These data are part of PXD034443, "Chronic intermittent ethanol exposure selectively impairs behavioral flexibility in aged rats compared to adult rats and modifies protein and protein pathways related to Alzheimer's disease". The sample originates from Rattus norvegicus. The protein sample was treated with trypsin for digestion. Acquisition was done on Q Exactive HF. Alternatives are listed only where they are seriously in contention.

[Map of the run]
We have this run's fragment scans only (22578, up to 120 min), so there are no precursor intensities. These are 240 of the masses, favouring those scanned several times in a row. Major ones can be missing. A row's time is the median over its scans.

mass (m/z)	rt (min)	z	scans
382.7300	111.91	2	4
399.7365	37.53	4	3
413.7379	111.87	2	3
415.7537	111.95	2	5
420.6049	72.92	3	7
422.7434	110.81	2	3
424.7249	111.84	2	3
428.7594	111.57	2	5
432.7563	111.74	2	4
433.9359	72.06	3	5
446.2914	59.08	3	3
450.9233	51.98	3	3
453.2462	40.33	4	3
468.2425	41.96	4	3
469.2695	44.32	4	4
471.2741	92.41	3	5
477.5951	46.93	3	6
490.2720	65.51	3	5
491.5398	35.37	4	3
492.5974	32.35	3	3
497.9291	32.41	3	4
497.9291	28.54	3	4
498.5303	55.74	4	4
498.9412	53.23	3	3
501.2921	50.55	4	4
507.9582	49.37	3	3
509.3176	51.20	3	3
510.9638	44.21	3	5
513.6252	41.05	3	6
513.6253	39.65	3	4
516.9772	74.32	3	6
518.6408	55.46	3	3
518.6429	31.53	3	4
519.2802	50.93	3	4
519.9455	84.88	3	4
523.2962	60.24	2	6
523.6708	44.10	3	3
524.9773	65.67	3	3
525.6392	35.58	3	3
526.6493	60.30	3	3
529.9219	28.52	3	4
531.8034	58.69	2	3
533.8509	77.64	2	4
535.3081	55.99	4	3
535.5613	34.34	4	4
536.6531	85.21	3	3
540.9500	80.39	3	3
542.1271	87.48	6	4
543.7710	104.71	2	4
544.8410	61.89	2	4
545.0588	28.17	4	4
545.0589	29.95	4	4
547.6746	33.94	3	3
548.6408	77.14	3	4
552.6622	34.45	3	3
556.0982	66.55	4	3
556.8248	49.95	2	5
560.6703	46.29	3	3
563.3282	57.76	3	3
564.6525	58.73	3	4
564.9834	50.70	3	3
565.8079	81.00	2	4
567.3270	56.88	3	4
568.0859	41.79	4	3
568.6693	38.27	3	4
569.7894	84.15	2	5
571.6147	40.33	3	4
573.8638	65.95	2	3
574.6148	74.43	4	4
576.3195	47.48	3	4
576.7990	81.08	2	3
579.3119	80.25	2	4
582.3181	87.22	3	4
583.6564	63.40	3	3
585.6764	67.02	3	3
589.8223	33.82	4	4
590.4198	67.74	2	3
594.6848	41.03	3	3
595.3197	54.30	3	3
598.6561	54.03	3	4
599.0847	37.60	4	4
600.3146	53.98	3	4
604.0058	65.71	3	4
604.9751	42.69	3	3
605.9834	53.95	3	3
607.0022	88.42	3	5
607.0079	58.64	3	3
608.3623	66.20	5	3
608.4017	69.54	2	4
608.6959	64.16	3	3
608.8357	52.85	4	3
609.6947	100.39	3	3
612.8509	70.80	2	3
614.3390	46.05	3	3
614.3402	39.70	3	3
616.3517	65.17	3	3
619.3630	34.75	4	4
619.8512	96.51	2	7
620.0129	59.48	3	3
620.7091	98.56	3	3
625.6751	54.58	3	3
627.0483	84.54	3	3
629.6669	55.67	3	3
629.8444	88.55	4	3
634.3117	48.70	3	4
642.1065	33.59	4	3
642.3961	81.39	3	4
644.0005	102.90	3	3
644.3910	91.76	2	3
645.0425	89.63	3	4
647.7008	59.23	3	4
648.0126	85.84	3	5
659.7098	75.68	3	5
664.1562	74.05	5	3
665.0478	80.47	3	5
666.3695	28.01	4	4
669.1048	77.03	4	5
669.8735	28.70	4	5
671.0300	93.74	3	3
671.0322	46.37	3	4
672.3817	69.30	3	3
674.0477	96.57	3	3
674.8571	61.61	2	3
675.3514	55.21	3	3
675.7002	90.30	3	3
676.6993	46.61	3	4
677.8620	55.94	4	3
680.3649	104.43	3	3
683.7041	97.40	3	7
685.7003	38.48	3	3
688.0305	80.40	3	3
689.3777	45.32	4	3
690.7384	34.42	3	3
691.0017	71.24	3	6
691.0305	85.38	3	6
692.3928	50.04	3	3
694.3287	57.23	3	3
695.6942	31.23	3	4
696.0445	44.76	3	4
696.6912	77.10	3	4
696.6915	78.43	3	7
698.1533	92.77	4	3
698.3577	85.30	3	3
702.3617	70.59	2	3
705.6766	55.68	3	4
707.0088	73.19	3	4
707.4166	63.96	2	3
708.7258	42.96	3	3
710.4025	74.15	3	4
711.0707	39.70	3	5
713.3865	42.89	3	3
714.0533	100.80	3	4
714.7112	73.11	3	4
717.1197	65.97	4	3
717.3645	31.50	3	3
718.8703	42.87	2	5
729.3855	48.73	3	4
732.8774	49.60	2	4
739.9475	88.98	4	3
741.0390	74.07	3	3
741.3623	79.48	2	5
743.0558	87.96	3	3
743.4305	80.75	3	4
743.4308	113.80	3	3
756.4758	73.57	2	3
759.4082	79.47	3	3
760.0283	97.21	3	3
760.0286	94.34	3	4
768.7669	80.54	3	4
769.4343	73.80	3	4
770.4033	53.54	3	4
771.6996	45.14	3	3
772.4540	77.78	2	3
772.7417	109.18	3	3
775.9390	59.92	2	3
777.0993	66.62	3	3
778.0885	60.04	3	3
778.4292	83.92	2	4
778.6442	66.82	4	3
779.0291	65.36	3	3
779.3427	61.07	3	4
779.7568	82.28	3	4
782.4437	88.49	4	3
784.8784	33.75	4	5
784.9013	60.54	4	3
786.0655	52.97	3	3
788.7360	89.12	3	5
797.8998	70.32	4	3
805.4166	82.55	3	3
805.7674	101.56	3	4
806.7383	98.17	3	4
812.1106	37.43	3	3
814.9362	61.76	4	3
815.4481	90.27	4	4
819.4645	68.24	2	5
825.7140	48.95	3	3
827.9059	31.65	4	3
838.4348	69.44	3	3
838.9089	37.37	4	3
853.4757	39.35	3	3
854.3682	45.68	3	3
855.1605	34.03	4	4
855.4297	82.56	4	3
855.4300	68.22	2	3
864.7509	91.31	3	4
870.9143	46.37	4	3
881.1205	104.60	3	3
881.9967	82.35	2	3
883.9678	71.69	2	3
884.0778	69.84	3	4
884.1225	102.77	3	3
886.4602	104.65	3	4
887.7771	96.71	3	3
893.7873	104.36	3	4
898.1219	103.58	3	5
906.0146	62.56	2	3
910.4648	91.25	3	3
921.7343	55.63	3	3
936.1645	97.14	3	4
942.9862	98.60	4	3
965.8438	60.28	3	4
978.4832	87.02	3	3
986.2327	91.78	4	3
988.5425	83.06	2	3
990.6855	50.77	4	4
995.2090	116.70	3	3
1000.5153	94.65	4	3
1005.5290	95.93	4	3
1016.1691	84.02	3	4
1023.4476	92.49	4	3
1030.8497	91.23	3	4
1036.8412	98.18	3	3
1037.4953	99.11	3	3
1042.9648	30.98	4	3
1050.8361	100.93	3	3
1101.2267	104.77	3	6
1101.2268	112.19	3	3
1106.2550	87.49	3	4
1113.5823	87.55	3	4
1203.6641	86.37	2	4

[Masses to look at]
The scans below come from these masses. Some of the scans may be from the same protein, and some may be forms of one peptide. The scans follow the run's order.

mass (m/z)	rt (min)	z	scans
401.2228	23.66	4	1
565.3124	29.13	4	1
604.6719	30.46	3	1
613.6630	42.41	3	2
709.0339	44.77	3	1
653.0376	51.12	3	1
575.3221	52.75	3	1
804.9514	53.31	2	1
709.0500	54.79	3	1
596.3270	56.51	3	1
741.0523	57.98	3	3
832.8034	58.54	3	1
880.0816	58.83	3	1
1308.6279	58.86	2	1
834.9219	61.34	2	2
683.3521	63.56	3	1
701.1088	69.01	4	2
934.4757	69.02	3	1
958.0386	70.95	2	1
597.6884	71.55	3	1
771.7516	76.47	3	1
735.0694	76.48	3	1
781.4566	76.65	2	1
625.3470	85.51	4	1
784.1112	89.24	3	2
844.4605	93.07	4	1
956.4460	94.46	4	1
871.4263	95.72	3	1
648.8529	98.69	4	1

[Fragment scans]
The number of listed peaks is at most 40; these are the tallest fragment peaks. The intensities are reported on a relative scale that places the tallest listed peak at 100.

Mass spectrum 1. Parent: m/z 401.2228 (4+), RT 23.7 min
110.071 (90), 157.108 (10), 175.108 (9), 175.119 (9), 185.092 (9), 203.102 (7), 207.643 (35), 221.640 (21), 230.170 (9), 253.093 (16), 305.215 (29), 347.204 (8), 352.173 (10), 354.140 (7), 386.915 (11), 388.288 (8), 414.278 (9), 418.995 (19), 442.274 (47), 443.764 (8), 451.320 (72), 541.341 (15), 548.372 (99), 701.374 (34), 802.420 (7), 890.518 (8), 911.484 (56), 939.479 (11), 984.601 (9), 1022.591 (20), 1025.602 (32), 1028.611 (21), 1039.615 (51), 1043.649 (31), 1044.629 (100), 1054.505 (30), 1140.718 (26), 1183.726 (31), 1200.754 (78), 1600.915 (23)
Best match: (+304.21)-HVC(+57.02)THDPK(+304.21) [0.99]
Source protein: Plexin-A4 (Plxna4, D3ZES7)
Annotation: 110.07 imm(H) | 221.64 b1^2+ | 305.22 whole tag | 352.17 b6^3+ | 354.14 int(THD) | 414.28 a1 | 442.27 b1 | 451.32 y1 | 541.34 b2 | 548.37 y2 | 701.37 b3 | 802.42 b4 | 911.48 a5 | 939.48 b5 | 1054.51 b6

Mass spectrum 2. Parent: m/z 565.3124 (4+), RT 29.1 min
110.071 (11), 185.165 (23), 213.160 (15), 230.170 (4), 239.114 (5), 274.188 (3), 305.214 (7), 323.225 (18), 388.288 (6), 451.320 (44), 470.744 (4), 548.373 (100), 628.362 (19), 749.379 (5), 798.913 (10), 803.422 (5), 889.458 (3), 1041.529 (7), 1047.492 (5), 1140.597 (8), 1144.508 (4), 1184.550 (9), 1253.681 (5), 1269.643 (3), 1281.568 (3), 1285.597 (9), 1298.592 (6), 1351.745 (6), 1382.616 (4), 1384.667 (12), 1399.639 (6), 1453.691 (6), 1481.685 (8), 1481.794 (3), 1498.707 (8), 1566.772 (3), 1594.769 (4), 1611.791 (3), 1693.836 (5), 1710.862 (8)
Best match: (+304.21)-VLVTHQTGPDEDNPK(+304.21) [0.90]
Source protein: Plexin-A4 (Plxna4, D3ZES7)
Annotation: 110.07 imm(H) | 185.17 int(LV-CO) | 213.16 int(LV) | 239.11 int(TH) | 305.21 whole tag | 451.32 y1 | 548.37 y2 | 798.91 b12^2+ | 889.46 y5-NH3 | 1481.79 b11 | 1693.84 b13-NH3 | 1710.86 b13

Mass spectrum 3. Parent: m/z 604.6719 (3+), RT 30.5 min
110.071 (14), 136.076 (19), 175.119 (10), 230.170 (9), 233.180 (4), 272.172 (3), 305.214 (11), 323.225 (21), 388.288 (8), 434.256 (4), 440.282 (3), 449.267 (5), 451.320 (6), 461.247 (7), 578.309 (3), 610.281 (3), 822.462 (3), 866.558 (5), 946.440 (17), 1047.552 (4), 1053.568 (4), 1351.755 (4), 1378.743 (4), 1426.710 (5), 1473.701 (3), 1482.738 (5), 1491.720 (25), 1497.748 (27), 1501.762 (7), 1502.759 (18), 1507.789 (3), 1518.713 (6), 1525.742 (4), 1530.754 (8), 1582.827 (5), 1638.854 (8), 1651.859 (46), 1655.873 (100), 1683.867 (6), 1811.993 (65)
Best match: (+304.21)-EK(+304.21)PC(+57.02)VEAGSAR [0.90]
Source protein: Transmembrane protein 41B (Tmem41b, Q5FVN2)
Annotation: 175.12 y1 | 305.21 whole tag | 434.26 b1 | 461.25 y5 | 866.56 b2 | 946.44 y9 | 1351.76 b6 | 1378.74 y10 | 1811.99 p

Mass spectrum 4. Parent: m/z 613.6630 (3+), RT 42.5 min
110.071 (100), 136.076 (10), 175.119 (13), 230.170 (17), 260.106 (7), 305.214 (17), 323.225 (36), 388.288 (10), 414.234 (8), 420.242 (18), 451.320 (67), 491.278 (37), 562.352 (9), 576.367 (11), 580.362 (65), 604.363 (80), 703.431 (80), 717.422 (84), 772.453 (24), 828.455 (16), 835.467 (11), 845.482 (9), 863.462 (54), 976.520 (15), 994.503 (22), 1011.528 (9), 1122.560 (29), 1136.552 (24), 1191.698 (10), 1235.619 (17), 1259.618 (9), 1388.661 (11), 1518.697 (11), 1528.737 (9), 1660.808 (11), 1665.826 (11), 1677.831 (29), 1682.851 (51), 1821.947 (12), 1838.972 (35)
Best match: (+304.21)-DAIVC(+57.02)MQHEK(+304.21) [0.99]
Source protein: RB1-inducible coiled-coil protein 1 (Rb1cc1, D3ZHK4)
Annotation: 110.07 imm(H) | 260.11 int(VC(+57.02)) | 305.21 whole tag | 414.23 y4-H2O^2+ | 420.24 b1 | 451.32 y1 | 491.28 b2 | 562.35 y2-H2O | 576.37 a3 | 580.36 y2 | 604.36 b3 | 703.43 b4 | 717.42 y3 | 828.46 y4-NH3 | 835.47 a5 | 845.48 y4 | 863.46 b5 | 976.52 y5 | 994.50 b6 | 1122.56 b7 | 1136.55 y6 | 1235.62 y7 | 1259.62 b8 | 1388.66 b9 | 1838.97 p

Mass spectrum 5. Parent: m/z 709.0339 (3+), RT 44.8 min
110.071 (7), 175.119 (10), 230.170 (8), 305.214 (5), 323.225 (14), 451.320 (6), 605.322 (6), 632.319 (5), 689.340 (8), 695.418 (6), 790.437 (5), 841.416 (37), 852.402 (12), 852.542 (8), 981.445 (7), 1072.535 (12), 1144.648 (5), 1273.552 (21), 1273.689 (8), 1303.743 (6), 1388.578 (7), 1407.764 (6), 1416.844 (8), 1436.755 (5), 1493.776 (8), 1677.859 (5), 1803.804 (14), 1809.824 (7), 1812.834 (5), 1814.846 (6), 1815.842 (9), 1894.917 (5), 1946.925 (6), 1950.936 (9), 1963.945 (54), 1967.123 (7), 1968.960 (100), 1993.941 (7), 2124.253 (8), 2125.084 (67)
Best match: (+304.21)-K(+304.21)DYEEYGPSIC(+57.02)R [0.99]
Source protein: Actin related protein 3B (Actr3b, A0ABK0LJX9)
Annotation: 175.12 y1 | 305.21 whole tag | 632.32 y5 | 689.34 y6 | 852.40 y7 | 852.54 b2 | 981.45 y8 | 1144.65 b4 | 1273.55 y10 | 1273.69 b5 | 1388.58 y11 | 1436.76 b6 | 1493.78 b7 | 1677.86 b9 | 2125.08 p

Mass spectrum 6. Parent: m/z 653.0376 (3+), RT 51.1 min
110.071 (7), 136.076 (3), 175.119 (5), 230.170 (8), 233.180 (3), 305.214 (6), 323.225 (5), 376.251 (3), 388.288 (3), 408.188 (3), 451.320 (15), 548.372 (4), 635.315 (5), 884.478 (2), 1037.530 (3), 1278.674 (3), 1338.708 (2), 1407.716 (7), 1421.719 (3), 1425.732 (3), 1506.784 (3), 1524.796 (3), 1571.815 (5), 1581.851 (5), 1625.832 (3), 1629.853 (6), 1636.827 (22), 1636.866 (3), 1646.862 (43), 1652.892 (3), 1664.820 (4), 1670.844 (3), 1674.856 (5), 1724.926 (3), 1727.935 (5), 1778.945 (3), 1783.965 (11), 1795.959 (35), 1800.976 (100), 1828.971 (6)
Best match: unassigned

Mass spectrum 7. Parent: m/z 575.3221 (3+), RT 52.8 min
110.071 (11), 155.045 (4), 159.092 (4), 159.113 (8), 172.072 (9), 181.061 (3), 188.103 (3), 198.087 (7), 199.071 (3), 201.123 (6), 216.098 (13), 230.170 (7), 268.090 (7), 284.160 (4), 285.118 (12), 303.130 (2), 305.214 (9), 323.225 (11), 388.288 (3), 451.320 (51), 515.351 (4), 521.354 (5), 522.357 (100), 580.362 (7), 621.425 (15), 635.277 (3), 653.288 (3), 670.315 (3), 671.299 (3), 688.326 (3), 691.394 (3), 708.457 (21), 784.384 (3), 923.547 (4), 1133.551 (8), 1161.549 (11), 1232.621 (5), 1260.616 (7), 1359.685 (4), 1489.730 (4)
Best match: GNNTTSLLSQSVAK(+304.21) [0.99]
Source protein: Cytochrome b-c1 complex subunit 2, mitochondrial (Uqcrc2, P32551)
Annotation: 155.05 b2-NH3 | 172.07 b2 | 188.10 int(NT-CO) | 198.09 int(NT-H2O) | 201.12 int(SL) | 216.10 int(NT) | 285.12 int(SQS-H2O) | 303.13 int(SQS) | 305.21 whole tag | 451.32 y1 | 522.36 y2 | 621.43 y3 | 670.32 b7-H2O | 671.30 b7-NH3 | 688.33 b7 | 708.46 y4 | 784.38 b8-NH3 | 923.55 y6

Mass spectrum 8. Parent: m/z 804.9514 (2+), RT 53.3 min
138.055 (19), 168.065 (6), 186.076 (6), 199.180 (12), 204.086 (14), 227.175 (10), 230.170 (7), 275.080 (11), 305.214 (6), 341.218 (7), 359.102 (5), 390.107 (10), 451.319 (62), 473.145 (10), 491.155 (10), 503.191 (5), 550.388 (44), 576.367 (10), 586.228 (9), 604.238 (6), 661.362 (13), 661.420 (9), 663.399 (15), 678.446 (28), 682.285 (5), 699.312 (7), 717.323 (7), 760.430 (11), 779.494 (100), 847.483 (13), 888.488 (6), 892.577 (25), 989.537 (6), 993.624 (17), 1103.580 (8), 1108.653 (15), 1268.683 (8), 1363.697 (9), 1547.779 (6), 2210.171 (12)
Best match: ILNC(+57.02)DTITQVK(+304.21) [0.99]
Source protein: Plexin-A4 (Plxna4, D3ZES7)
Annotation: 199.18 a2 | 227.18 b2 | 275.08 int(NC(+57.02)) | 305.21 whole tag | 341.22 b3 | 390.11 int(NC(+57.02)D) | 451.32 y1 | 491.16 int(NC(+57.02)DT) | 503.19 int(LNC(+57.02)D) | 550.39 y2 | 661.42 y3-NH3 | 678.45 y3 | 699.31 b6-H2O | 717.32 b6 | 779.49 y4 | 892.58 y5 | 993.62 y6 | 1108.65 y7 | 1268.68 y8

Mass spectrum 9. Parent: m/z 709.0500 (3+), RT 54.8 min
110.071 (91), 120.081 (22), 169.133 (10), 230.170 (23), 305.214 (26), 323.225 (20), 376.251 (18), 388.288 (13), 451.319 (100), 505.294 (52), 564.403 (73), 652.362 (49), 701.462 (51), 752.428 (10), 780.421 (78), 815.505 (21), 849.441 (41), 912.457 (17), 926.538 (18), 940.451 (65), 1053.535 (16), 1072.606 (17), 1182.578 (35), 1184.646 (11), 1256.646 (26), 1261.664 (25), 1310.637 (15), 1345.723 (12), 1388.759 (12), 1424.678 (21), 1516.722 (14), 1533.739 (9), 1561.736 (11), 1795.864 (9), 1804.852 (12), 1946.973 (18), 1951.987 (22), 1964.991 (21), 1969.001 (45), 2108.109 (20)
Best match: (+304.21)-AEFQC(+57.02)LEQNHLK(+304.21) [0.99]
Source protein: RB1-inducible coiled-coil protein 1 (Rb1cc1, D3ZHK4)
Annotation: 110.07 imm(H) | 120.08 imm(F) | 305.21 whole tag | 376.25 b1 | 451.32 y1 | 505.29 b2 | 564.40 y2 | 652.36 b3 | 701.46 y3 | 752.43 a4 | 780.42 b4 | 815.51 y4 | 912.46 a5 | 926.54 y5-NH3 | 940.45 b5 | 1053.54 b6 | 1072.61 y6 | 1182.58 b7 | 1310.64 b8 | 1345.72 y8 | 1424.68 b9 | 1533.74 a10 | 1561.74 b10

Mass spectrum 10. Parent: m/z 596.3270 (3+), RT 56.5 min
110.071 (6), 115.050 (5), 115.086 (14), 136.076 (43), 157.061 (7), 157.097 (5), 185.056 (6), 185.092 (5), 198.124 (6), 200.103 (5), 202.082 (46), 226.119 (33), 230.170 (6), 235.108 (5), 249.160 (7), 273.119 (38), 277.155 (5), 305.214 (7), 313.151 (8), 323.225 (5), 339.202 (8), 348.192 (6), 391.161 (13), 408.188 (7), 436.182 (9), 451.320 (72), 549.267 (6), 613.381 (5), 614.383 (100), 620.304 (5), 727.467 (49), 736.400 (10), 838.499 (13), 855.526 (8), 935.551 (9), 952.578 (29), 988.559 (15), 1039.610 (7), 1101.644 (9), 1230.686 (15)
Best match: SNAYLAQSPQLYK(+304.21) [0.99]
Source protein: Aspartate--tRNA ligase, cytoplasmic (Dars1, P15178)
Annotation: 136.08 imm(Y) | 157.10 int(SP-CO) | 185.06 b2-NH3 | 185.09 int(SP) | 198.12 int(PQ-CO) | 200.10 int(AQ) | 202.08 b2 | 226.12 int(PQ) | 235.11 int(AY) | 249.16 int(YL-CO) | 273.12 b3 | 277.16 int(YL) | 305.21 whole tag | 313.15 int(QSP) | 339.20 int(PQL) | 348.19 int(AYL) | 408.19 a4 | 436.18 b4 | 451.32 y1 | 549.27 b5 | 614.38 y2 | 620.30 b6 | 727.47 y3 | 838.50 y4-NH3 | 855.53 y4 | 935.55 y5-NH3 | 952.58 y5 | 1039.61 y6

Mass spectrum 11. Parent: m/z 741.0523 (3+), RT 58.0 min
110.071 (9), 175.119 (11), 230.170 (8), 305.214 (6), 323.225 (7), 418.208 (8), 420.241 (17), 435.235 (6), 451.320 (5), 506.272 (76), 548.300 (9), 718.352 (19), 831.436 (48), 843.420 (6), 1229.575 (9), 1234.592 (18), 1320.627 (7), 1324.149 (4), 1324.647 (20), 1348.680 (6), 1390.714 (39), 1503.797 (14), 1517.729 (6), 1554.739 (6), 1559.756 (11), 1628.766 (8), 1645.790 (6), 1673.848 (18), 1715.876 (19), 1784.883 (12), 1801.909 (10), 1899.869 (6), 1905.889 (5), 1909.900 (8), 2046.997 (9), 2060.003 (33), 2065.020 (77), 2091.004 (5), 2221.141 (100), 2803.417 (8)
Best match: no confident match

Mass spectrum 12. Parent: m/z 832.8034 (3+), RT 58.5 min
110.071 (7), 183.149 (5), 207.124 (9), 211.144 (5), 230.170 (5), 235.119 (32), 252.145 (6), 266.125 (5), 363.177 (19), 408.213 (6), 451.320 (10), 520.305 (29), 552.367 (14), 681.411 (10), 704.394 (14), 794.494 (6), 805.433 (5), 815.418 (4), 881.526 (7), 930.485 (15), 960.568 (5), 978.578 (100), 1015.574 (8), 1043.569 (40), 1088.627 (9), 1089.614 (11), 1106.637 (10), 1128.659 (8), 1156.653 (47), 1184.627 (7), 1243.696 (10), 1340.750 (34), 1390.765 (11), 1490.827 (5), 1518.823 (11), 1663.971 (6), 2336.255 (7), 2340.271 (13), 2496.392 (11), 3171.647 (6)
Best match: (+304.21)-SGAPSEPLLPHQPSLETK(+304.21) [0.99]
Source protein: Band 3 anion transport protein (Slc4a1, P23562)
Annotation: 110.07 imm(H) | 183.15 int(PL-CO) | 207.12 int(PH-CO) | 211.14 int(PL) | 235.12 int(PH) | 266.13 int(HQ) | 363.18 int(PHQ) | 451.32 y1 | 520.31 b3 | 552.37 y2 | 681.41 y3 | 704.39 b5 | 794.49 y4 | 815.42 b6-H2O | 881.53 y5 | 930.49 b7 | 960.57 y6-H2O | 978.58 y6 | 1015.57 y16-H2O^2+ | 1043.57 b8 | 1088.63 y7-H2O | 1089.61 y7-NH3 | 1106.64 y7 | 1128.66 a9 | 1156.65 b9 | 1243.70 y8 | 1340.75 y9 | 1390.77 b11 | 1490.83 a12 | 1518.82 b12 | 1663.97 y12 | 2496.39 p

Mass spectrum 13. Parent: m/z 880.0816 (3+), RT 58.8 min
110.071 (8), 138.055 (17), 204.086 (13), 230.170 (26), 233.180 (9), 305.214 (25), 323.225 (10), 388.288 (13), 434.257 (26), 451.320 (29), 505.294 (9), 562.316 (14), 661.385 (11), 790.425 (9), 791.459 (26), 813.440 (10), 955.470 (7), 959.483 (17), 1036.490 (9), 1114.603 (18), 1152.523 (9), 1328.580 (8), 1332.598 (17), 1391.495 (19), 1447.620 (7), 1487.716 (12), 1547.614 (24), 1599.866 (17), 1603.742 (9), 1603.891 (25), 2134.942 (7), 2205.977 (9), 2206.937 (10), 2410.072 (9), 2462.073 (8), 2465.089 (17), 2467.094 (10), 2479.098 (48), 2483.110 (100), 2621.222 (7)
Best match: (+304.21)-EAGVEMDDEEDLSTPNEK(+304.21) with a sodium ion in place of a proton (+21.982 Da); the site is not settled [0.90]
Source protein: Aspartate--tRNA ligase, cytoplasmic (Dars1, P15178)
Annotation: 305.21 whole tag | 434.26 b1 | 451.32 y1 | 505.29 b2 | 562.32 b3 | 661.39 b4 | 790.43 b5 | 791.46 y4 | 1036.49 b7 | 1487.72 y10

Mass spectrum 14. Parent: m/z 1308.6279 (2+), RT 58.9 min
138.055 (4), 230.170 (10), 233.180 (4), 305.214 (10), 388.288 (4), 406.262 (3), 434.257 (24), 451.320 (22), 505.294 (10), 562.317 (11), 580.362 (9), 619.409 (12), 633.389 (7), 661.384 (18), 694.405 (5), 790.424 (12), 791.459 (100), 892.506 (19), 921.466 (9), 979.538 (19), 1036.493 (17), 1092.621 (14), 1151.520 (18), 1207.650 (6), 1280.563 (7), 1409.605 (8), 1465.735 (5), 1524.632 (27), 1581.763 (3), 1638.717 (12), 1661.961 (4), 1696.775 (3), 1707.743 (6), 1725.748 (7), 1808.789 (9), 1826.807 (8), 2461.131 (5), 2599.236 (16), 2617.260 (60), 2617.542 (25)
Compared with scan 13, this peptide measures about 21.98 Da lighter. Recurring here: that scan's b1, b2, b3, b4, b5, b7, y1 and y4. Shifted by that mass: that scan's y10 to 1465.74.
Best match: (+304.21)-EAGVEMDDEEDLSTPNEK(+304.21) [0.99]
Source protein: Aspartate--tRNA ligase, cytoplasmic (Dars1, P15178)
Annotation: 305.21 whole tag | 406.26 a1 | 434.26 b1 | 451.32 y1 | 505.29 b2 | 562.32 b3 | 580.36 y2 | 633.39 a4 | 661.38 b4 | 694.41 y3 | 790.42 b5 | 791.46 y4 | 892.51 y5 | 921.47 b6 | 979.54 y6 | 1036.49 b7 | 1092.62 y7 | 1151.52 b8 | 1207.65 y8 | 1280.56 b9 | 1409.61 b10 | 1465.74 y10 | 1524.63 b11

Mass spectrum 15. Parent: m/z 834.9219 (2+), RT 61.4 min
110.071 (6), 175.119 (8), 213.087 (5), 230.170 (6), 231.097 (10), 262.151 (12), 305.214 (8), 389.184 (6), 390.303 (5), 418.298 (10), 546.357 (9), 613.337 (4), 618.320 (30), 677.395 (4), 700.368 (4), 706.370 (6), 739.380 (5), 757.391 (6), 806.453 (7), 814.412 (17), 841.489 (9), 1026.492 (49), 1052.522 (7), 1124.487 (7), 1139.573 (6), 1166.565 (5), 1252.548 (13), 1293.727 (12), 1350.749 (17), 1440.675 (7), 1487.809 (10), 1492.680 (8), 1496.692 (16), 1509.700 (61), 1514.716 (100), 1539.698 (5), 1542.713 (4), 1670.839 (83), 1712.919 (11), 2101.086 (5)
Best match: (+304.21)-LQMQMDNLESR [0.90]
Source protein: Plexin-A4 (Plxna4, D3ZES7)
Annotation: 175.12 y1 | 262.15 y2 | 305.21 whole tag | 390.30 a1 | 418.30 b1 | 546.36 b2 | 618.32 y5 | 677.40 b3

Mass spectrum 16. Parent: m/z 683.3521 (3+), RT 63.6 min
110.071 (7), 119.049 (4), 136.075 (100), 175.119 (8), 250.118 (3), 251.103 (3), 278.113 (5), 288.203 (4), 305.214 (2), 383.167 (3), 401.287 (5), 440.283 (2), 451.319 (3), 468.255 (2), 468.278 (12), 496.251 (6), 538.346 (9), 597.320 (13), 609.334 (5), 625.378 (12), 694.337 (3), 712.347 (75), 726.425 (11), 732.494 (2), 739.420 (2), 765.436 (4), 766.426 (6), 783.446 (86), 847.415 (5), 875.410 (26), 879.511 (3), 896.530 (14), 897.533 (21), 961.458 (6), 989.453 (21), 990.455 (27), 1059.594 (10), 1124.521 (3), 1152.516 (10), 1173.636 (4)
Best match: (+304.21)-YEN(+0.98)YNYLGTSHLLR [0.99]
Source protein: Cytochrome b-c1 complex subunit 2, mitochondrial (Uqcrc2, P32551)
Annotation: 110.07 imm(H) | 136.08 imm(Y) | 175.12 y1 | 250.12 int(YN-CO) | 278.11 int(YN) | 288.20 y2 | 305.21 whole tag | 383.17 int(GTSH) | 401.29 y3 | 440.28 a1 | 468.28 b1 | 538.35 y4 | 597.32 b2 | 625.38 y5 | 694.34 b3-H2O | 712.35 b3 | 726.43 y6 | 765.44 y7-H2O | 766.43 y7-NH3 | 783.45 y7 | 847.42 a4 | 875.41 b4 | 879.51 y8-NH3 | 896.53 y8 | 961.46 a5 | 989.45 b5 | 1059.59 y9 | 1124.52 a6 | 1152.52 b6 | 1173.64 y10

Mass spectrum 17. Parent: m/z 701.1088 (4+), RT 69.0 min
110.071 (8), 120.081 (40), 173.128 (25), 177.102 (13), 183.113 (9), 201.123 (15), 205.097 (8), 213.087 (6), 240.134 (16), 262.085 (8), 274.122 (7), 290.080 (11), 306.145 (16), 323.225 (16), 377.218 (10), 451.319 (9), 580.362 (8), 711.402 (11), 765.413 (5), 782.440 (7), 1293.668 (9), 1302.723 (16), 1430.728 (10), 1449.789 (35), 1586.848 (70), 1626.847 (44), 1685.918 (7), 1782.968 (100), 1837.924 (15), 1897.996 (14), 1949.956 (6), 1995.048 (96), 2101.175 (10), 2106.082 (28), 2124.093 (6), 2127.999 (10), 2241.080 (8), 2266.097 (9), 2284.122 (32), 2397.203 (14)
Best match: (+304.21)-VTGFLC(+57.02)EPDPVHFSEAMEK(+304.21) [0.60]
Source protein: Alpha-1,3/1,6-mannosyltransferase ALG2 (Alg2, A6KJG8), if the peptide is right
Annotation: 110.07 imm(H) | 120.08 imm(F) | 451.32 y1 | 580.36 y2 | 711.40 y3 | 765.41 y4-NH3 | 782.44 y4

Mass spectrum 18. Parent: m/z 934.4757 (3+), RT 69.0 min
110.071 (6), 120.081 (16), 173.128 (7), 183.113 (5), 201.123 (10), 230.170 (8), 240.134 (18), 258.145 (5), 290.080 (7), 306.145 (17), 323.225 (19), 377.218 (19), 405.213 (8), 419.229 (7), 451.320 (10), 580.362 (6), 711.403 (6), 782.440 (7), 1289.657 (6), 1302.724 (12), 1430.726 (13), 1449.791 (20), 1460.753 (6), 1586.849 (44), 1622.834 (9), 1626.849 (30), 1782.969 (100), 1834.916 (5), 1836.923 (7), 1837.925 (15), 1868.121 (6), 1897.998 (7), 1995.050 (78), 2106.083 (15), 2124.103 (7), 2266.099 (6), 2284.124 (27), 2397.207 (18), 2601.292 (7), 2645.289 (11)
Best match: (+304.21)-VTGFLC(+57.02)EPDPVHFSEAMEK(+304.21) [0.60]
Source protein: Alpha-1,3/1,6-mannosyltransferase ALG2 (Alg2, A6KJG8), if the peptide is right
Annotation: 110.07 imm(H) | 120.08 imm(F) | 451.32 y1 | 580.36 y2 | 711.40 y3 | 782.44 y4 | 1460.75 y10-H2O

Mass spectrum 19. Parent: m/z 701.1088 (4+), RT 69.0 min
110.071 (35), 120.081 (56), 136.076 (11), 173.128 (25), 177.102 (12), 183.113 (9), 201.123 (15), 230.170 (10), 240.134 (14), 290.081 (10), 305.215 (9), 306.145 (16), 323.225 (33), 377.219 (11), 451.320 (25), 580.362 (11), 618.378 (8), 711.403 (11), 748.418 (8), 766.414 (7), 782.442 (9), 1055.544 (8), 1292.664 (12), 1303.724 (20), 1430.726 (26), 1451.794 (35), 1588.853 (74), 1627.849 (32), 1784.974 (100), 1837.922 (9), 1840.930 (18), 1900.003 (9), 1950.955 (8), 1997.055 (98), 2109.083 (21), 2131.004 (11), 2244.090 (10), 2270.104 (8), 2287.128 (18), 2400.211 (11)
Best match: (+304.21)-VTGFLC(+57.02)EPDPVHFSEAMEK(+304.21) [0.60]
Source protein: Alpha-1,3/1,6-mannosyltransferase ALG2 (Alg2, A6KJG8), if the peptide is right
Annotation: 110.07 imm(H) | 120.08 imm(F) | 305.22 whole tag | 451.32 y1 | 580.36 y2 | 711.40 y3 | 782.44 y4

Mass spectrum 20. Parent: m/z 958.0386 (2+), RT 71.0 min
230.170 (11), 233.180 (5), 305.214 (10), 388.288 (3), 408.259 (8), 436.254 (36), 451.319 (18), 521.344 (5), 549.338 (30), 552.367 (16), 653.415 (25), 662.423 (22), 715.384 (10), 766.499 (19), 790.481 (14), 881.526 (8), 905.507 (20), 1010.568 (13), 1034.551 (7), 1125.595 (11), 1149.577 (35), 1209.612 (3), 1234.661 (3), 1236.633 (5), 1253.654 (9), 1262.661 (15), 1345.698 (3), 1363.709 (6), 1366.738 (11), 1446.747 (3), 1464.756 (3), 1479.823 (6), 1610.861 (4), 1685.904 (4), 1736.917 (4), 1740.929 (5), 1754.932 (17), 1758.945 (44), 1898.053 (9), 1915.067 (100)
Best match: (+304.21)-MILQDEDITTK(+304.21) [0.99]
Source protein: Plexin-A4 (Plxna4, D3ZES7)
Annotation: 305.21 whole tag | 408.26 a1 | 436.25 b1 | 451.32 y1 | 521.34 a2 | 549.34 b2 | 552.37 y2 | 653.42 y3 | 662.42 b3 | 766.50 y4 | 790.48 b4 | 881.53 y5 | 905.51 b5 | 1010.57 y6 | 1034.55 b6 | 1125.60 y7 | 1149.58 b7 | 1234.66 a8 | 1236.63 y8-NH3 | 1253.65 y8 | 1262.66 b8 | 1345.70 b9-H2O | 1363.71 b9 | 1366.74 y9 | 1446.75 b10-H2O | 1464.76 b10 | 1479.82 y10 | 1915.07 p

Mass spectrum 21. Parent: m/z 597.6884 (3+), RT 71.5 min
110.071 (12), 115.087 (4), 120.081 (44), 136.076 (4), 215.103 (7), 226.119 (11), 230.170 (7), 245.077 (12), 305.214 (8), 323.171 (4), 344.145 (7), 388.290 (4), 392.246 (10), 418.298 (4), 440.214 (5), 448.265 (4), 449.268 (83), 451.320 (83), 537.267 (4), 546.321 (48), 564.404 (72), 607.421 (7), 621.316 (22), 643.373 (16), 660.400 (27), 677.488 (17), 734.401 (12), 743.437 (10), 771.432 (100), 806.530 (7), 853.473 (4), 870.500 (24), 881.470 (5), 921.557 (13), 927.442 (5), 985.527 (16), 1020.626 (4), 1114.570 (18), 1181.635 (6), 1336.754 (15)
Best match: (+304.21)-SGPPQVDELLK(+304.21) [0.99]
Source protein: A-kinase anchor protein 1, mitochondrial (Akap1, O88884)
Annotation: 215.10 int(VD) | 226.12 int(PQ) | 245.08 int(DE) | 305.21 whole tag | 323.17 int(PPQ) | 344.15 int(VDE) | 392.25 b1 | 440.21 int(PQVD) | 448.27 y9^3+ | 449.27 b2 | 451.32 y1 | 537.27 int(PPQVD) | 546.32 b3 | 564.40 y2 | 643.37 b4 | 677.49 y3 | 743.44 a5 | 771.43 b5 | 806.53 y4 | 853.47 b6-NH3 | 870.50 b6 | 921.56 y5 | 985.53 b7 | 1020.63 y6 | 1114.57 b8

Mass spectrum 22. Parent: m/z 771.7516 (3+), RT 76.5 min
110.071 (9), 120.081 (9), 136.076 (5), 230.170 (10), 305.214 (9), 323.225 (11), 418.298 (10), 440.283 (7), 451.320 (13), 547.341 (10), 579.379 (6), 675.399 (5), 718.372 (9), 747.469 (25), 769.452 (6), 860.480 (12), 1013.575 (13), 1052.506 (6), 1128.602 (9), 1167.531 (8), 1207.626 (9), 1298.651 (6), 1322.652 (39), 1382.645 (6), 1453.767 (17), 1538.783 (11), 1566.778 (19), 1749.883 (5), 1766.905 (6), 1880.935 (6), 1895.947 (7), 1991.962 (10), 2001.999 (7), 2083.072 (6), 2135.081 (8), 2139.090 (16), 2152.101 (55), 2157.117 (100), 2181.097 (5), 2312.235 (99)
Best match: (+304.21)-LEQGQPIDDLMPAQK(+304.21) + a sodium ion in place of a proton (+21.982 Da) (site open) [0.90]
Source protein: Creatine kinase B-type (Ckb, P07335)
Annotation: 305.21 whole tag | 418.30 b1 | 451.32 y1 | 547.34 b2 | 579.38 y2 | 675.40 b3 | 747.47 y4 | 860.48 b5 | 1128.60 y7 | 1322.65 b9 | 1453.77 y10 | 1538.78 a11 | 1566.78 b11 | 1749.88 y13-NH3 | 1766.91 y13 | 1895.95 y14

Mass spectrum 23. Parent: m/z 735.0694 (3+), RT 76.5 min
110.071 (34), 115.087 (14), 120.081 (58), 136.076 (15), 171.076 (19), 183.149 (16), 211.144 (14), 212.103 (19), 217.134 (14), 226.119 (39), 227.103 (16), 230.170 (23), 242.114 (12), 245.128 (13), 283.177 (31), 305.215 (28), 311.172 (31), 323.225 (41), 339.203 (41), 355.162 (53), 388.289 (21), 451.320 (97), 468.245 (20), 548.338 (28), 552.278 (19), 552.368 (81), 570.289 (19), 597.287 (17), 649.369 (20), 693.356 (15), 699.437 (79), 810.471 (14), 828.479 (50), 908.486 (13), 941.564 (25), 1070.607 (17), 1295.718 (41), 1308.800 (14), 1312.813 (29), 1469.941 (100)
Best match: TSAPGGVPLQPQELEFTK(+304.21) [0.90]
Source protein: Cytochrome b-c1 complex subunit 2, mitochondrial (Uqcrc2, P32551)
Annotation: 120.08 imm(F) | 171.08 b2-H2O | 183.15 int(PL-CO) | 211.14 int(PL) | 212.10 int(PGG) | 226.12 int(QP) | 242.11 b3-H2O | 305.22 whole tag | 311.17 int(PGGV) | 339.20 int(PLQ) | 355.16 int(PQE) | 451.32 y1 | 468.25 int(PQEL) | 552.28 b7-H2O | 552.37 y2 | 570.29 b7 | 597.29 int(PQELE) | 693.36 int(PLQPQE) | 699.44 y3 | 810.47 y4-H2O | 828.48 y4 | 908.49 b10 | 941.56 y5 | 1070.61 y6 | 1295.72 y8

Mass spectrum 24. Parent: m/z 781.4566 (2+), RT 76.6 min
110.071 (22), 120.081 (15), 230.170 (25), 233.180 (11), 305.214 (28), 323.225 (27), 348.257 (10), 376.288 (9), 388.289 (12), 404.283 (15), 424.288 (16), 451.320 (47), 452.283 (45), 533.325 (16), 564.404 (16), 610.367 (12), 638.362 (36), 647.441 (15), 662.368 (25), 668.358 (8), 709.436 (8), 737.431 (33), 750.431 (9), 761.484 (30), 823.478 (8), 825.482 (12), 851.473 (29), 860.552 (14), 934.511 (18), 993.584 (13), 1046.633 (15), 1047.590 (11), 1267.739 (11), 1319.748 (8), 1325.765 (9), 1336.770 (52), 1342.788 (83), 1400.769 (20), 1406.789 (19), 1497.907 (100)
Best match: (+304.21)-FWVNM(+15.99)IK(+304.21) [0.99]
Source protein: Plexin-A4 (Plxna4, D3ZES7)
Annotation: 120.08 imm(F) | 305.21 whole tag | 424.29 a1 | 451.32 y1 | 452.28 b1 | 564.40 y2 | 610.37 a2 | 638.36 b2 | 647.44 y3-CH4SO | 709.44 a3 | 737.43 b3 | 761.48 y4-CH4SO | 823.48 a4 | 825.48 y4 | 851.47 b4 | 860.55 y5-CH4SO | 934.51 b5-CH4SO | 1046.63 y6-CH4SO | 1047.59 b6-CH4SO

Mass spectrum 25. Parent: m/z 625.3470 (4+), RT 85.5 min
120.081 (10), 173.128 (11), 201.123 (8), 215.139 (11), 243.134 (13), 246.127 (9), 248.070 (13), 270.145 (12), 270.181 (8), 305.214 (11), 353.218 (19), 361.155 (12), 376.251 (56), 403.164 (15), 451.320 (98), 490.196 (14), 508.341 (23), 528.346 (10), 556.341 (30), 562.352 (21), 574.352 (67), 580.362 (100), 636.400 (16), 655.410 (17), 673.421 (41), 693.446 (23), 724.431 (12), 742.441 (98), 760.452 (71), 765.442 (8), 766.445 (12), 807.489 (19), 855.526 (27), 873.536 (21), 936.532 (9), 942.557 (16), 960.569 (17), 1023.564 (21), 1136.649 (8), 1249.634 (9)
Best match: (+304.21)-APTVSISC(+57.02)LELSENLEK(+304.21) [0.99]
Source protein: Proton-coupled zinc antiporter SLC30A1 (Slc30a1, Q62720)
Annotation: 173.13 int(TV-CO) | 201.12 int(TV) | 215.14 int(LE-CO) | 243.13 int(LE) | 248.07 int(SC(+57.02)) | 305.21 whole tag | 361.16 int(ISC(+57.02)) | 376.25 b1 | 403.16 int(C(+57.02)LE) | 451.32 y1 | 490.20 int(SC(+57.02)LE) | 556.34 b3-H2O | 562.35 y2-H2O | 574.35 b3 | 580.36 y2 | 655.41 b4-H2O | 673.42 b4 | 693.45 y3 | 742.44 b5-H2O | 760.45 b5 | 807.49 y4 | 855.53 b6-H2O | 873.54 b6 | 936.53 y5 | 942.56 b7-H2O | 960.57 b7 | 1023.56 y6 | 1136.65 y7

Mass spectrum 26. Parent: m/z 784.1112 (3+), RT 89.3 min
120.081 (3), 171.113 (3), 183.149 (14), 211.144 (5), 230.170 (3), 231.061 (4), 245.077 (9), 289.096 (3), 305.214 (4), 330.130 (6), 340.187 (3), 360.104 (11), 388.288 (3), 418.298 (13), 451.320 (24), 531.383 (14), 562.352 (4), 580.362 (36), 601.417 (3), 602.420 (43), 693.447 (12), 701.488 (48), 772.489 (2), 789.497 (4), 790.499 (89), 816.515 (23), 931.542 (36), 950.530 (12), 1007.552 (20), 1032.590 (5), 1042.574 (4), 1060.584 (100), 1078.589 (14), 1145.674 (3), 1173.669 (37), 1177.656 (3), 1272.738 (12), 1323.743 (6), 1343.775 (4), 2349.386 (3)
Best match: (+304.21)-ILAVDDELVAGC(+57.02)PIEK(+304.21) [0.99]
Source protein: Multiple PDZ domain protein (Mpdz, O55164)
Annotation: 171.11 int(AV) | 183.15 int(PI-CO) | 211.14 int(PI) | 231.06 int(DD) | 245.08 int(DE) | 289.10 int(AGC(+57.02)) | 305.21 whole tag | 330.13 int(VDD) | 340.19 int(PIE) | 360.10 int(DDE) | 418.30 b1 | 451.32 y1 | 531.38 b2 | 562.35 y2-H2O | 580.36 y2 | 602.42 b3 | 693.45 y3 | 701.49 b4 | 772.49 y4-H2O | 790.50 y4 | 816.52 b5 | 931.54 b6 | 950.53 y5 | 1007.55 y6 | 1032.59 a7 | 1042.57 b7-H2O | 1060.58 b7 | 1078.59 y7 | 1145.67 a8 | 1173.67 b8 | 1177.66 y8 | 1272.74 b9 | 1343.78 b10

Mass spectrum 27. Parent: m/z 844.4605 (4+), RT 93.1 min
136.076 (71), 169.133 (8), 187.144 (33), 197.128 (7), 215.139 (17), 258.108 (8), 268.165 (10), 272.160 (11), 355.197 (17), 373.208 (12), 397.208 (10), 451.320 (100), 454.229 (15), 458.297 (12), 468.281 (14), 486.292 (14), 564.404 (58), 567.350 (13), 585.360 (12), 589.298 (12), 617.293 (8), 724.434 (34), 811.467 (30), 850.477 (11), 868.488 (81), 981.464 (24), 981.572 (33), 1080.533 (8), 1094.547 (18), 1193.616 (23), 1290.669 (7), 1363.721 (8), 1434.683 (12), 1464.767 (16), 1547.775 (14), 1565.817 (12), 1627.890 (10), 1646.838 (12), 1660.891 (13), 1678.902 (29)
Best match: TLTGIVIDSGDGVTHVIPVAEGYVIGSC(+57.02)IK(+304.21) [0.90]
Source protein: Actin related protein 3B (Actr3b, A0ABK0LJX9)
Annotation: 136.08 imm(Y) | 187.14 a2 | 197.13 b2-H2O | 215.14 b2 | 258.11 int(AEG) | 268.17 int(PVA) | 272.16 int(LTG) | 355.20 b4-H2O | 373.21 b4 | 397.21 int(PVAE) | 451.32 y1 | 454.23 int(PVAEG) | 458.30 a5 | 468.28 b5-H2O | 486.29 b5 | 564.40 y2 | 567.35 b6-H2O | 585.36 b6 | 617.29 int(PVAEGY) | 724.43 y3 | 811.47 y4 | 850.48 y5-H2O | 868.49 y5 | 981.57 y6 | 1565.82 b16 | 1660.89 b17-H2O | 1678.90 b17

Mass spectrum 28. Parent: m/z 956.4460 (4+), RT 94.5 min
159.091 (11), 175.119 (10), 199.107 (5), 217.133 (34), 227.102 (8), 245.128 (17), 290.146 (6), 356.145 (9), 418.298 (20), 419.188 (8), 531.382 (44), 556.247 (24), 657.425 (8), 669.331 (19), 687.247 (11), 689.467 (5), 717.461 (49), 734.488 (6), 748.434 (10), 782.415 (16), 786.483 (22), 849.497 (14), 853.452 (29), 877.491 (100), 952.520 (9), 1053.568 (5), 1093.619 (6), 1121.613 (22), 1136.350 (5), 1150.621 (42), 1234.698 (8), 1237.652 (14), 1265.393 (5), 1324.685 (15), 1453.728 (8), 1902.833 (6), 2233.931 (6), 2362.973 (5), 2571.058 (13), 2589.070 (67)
Best match: (+304.21)-IIWC(+57.02)PFIPEESEDC(+57.02)C(+57.02)EESSPTVALLHEDR [0.99]
Source protein: Enhancer of mRNA-decapping protein 4 (Edc4, Q3ZAV8)
Annotation: 159.09 imm(W) | 175.12 y1 | 199.11 int(PT) | 217.13 int(PF-CO) | 227.10 int(PE) | 245.13 int(PF) | 290.15 y2 | 356.15 int(PEE) | 418.30 b1 | 419.19 y3 | 531.38 b2 | 556.25 y4 | 669.33 y5 | 687.25 int(PEESED) | 689.47 a3 | 717.46 b3 | 782.42 y6 | 849.50 a4 | 853.45 y7 | 877.49 b4 | 952.52 y8 | 1053.57 y9 | 1093.62 a6 | 1121.61 b6 | 1150.62 y10 | 1234.70 b7 | 1237.65 y11 | 1324.69 y12 | 1453.73 y13 | 1902.83 y16 | 2233.93 y19 | 2362.97 y20 | 2571.06 y22-H2O | 2589.07 y22

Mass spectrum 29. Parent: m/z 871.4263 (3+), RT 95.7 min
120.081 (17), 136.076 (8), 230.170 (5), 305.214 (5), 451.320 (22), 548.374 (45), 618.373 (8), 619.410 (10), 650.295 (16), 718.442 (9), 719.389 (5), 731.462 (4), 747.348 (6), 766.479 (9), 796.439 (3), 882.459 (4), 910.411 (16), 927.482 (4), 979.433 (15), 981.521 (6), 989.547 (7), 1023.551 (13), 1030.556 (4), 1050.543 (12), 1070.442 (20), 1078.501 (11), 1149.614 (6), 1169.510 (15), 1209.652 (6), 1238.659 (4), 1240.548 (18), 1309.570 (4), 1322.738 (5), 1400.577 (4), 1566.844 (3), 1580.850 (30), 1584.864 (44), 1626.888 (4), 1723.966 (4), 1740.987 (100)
Best match: (+304.21)-DDDPYC(+57.02)VAC(+57.02)FGELFAPK(+304.21) [0.99]
Source protein: Four and a half LIM domains 3 (Fhl3, A0A8I6A1C9)
Annotation: 120.08 imm(F) | 136.08 imm(Y) | 305.21 whole tag | 451.32 y1 | 548.37 y2 | 619.41 y3 | 650.30 b3 | 747.35 b4 | 766.48 y4 | 910.41 b5 | 1070.44 b6 | 1169.51 b7 | 1240.55 b8 | 1400.58 b9
Another precursor seems to contribute: (+304.21)-VAEDYVSVAAFQVMTEDK(+304.21) [z=3] - 719.39 b4 | 796.44 y4 | 927.48 y5 | 981.52 b6 | 1238.66 b9

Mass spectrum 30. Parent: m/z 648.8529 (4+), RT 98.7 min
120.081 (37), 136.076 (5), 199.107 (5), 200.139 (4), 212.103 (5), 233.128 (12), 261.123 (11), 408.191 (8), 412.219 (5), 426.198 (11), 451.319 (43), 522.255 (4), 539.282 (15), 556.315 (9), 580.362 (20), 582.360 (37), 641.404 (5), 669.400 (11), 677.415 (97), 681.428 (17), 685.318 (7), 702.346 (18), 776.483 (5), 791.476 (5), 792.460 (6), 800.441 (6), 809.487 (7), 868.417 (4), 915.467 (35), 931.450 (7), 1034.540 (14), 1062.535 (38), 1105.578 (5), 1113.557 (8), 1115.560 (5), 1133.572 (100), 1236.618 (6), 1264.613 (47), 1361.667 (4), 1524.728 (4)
Best match: NPDVLYPSLNIGSFDLAVPEK(+304.21) [0.90]
Source protein: Alpha-1,3/1,6-mannosyltransferase ALG2 (Alg2, A6KJG8)
Annotation: 120.08 imm(F) | 136.08 imm(Y) | 212.10 b2 | 233.13 int(YP-CO) | 261.12 int(YP) | 408.19 b4-H2O | 412.22 int(PSLN) | 426.20 b4 | 451.32 y1 | 522.26 b5-NH3 | 539.28 b5 | 580.36 y2 | 677.42 y3 | 685.32 b6-NH3 | 702.35 b6 | 776.48 y4 | 868.42 b8-H2O | 1113.56 b10

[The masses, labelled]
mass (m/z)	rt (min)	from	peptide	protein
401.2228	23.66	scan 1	(+304.21)-HVC(+57.02)THDPK(+304.21)	Plxna4
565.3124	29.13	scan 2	(+304.21)-VLVTHQTGPDEDNPK(+304.21)	Plxna4
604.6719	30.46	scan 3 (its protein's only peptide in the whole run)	(+304.21)-EK(+304.21)PC(+57.02)VEAGSAR	Tmem41b (rests on one peptide)
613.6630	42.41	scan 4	(+304.21)-DAIVC(+57.02)MQHEK(+304.21)	Rb1cc1
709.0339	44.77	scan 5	(+304.21)-K(+304.21)DYEEYGPSIC(+57.02)R	Actr3b
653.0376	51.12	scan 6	no label	-
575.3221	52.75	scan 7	GNNTTSLLSQSVAK(+304.21)	Uqcrc2
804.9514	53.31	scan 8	ILNC(+57.02)DTITQVK(+304.21)	Plxna4
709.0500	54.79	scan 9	(+304.21)-AEFQC(+57.02)LEQNHLK(+304.21)	Rb1cc1
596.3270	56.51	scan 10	SNAYLAQSPQLYK(+304.21)	Dars1
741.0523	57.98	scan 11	no label	-
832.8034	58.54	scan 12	(+304.21)-SGAPSEPLLPHQPSLETK(+304.21)	Slc4a1
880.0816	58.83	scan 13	(+304.21)-EAGVEMDDEEDLSTPNEK(+304.21) plus a sodium ion in place of a proton (+21.982 Da), site not determined	Dars1
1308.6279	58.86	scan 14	(+304.21)-EAGVEMDDEEDLSTPNEK(+304.21)	Dars1
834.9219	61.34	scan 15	(+304.21)-LQMQMDNLESR	Plxna4
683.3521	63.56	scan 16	(+304.21)-YEN(+0.98)YNYLGTSHLLR	Uqcrc2
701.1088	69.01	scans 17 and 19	(+304.21)-VTGFLC(+57.02)EPDPVHFSEAMEK(+304.21) (uncertain)	Alg2, if the peptide is right
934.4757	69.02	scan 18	(+304.21)-VTGFLC(+57.02)EPDPVHFSEAMEK(+304.21) (uncertain)	Alg2, if the peptide is right
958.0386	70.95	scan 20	(+304.21)-MILQDEDITTK(+304.21)	Plxna4
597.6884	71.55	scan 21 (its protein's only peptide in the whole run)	(+304.21)-SGPPQVDELLK(+304.21)	Akap1 (rests on one peptide)
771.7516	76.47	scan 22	(+304.21)-LEQGQPIDDLMPAQK(+304.21) with a sodium ion in place of a proton (+21.982 Da); the site is not settled	Ckb
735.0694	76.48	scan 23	TSAPGGVPLQPQELEFTK(+304.21)	Uqcrc2
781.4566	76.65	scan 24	(+304.21)-FWVNM(+15.99)IK(+304.21)	Plxna4
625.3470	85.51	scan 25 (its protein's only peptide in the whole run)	(+304.21)-APTVSISC(+57.02)LELSENLEK(+304.21)	Slc30a1 (rests on one peptide)
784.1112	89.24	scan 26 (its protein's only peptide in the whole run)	(+304.21)-ILAVDDELVAGC(+57.02)PIEK(+304.21)	Mpdz (rests on one peptide)
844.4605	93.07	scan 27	TLTGIVIDSGDGVTHVIPVAEGYVIGSC(+57.02)IK(+304.21)	Actr3b
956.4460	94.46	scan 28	(+304.21)-IIWC(+57.02)PFIPEESEDC(+57.02)C(+57.02)EESSPTVALLHEDR	Edc4
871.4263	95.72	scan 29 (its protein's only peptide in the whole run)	(+304.21)-DDDPYC(+57.02)VAC(+57.02)FGELFAPK(+304.21)	Fhl3 (rests on one peptide)
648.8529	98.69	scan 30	NPDVLYPSLNIGSFDLAVPEK(+304.21)	Alg2

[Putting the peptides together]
- Scans 1, 2, 8, 15, 20 and 24: 6 peptides of Plexin-A4 (Plxna4, D3ZES7). These scans cover residues 79-93, 678-685, 1273-1283, 1518-1528, 1562-1572 and 1746-1752 of its 1893 residues.
- Scans 4 and 9: 2 peptides of RB1-inducible coiled-coil protein 1 (Rb1cc1, D3ZHK4). These scans cover residues 920-929 and 974-985 of its 1588 residues.
- Scans 5 and 27: 2 peptides of Actin related protein 3B (Actr3b, A0ABK0LJX9). These scans cover residues 206-235 and 442-453 of its 462 residues.
- Scans 7, 16 and 23: 3 peptides of Cytochrome b-c1 complex subunit 2, mitochondrial (Uqcrc2, P32551). These scans cover residues 24-41, 70-83 and 301-314 of its 452 residues.
- Scans 10, 13 and 14: 2 peptides of Aspartate--tRNA ligase, cytoplasmic (Dars1, P15178). These scans cover residues 242-254 and 357-374 of its 501 residues.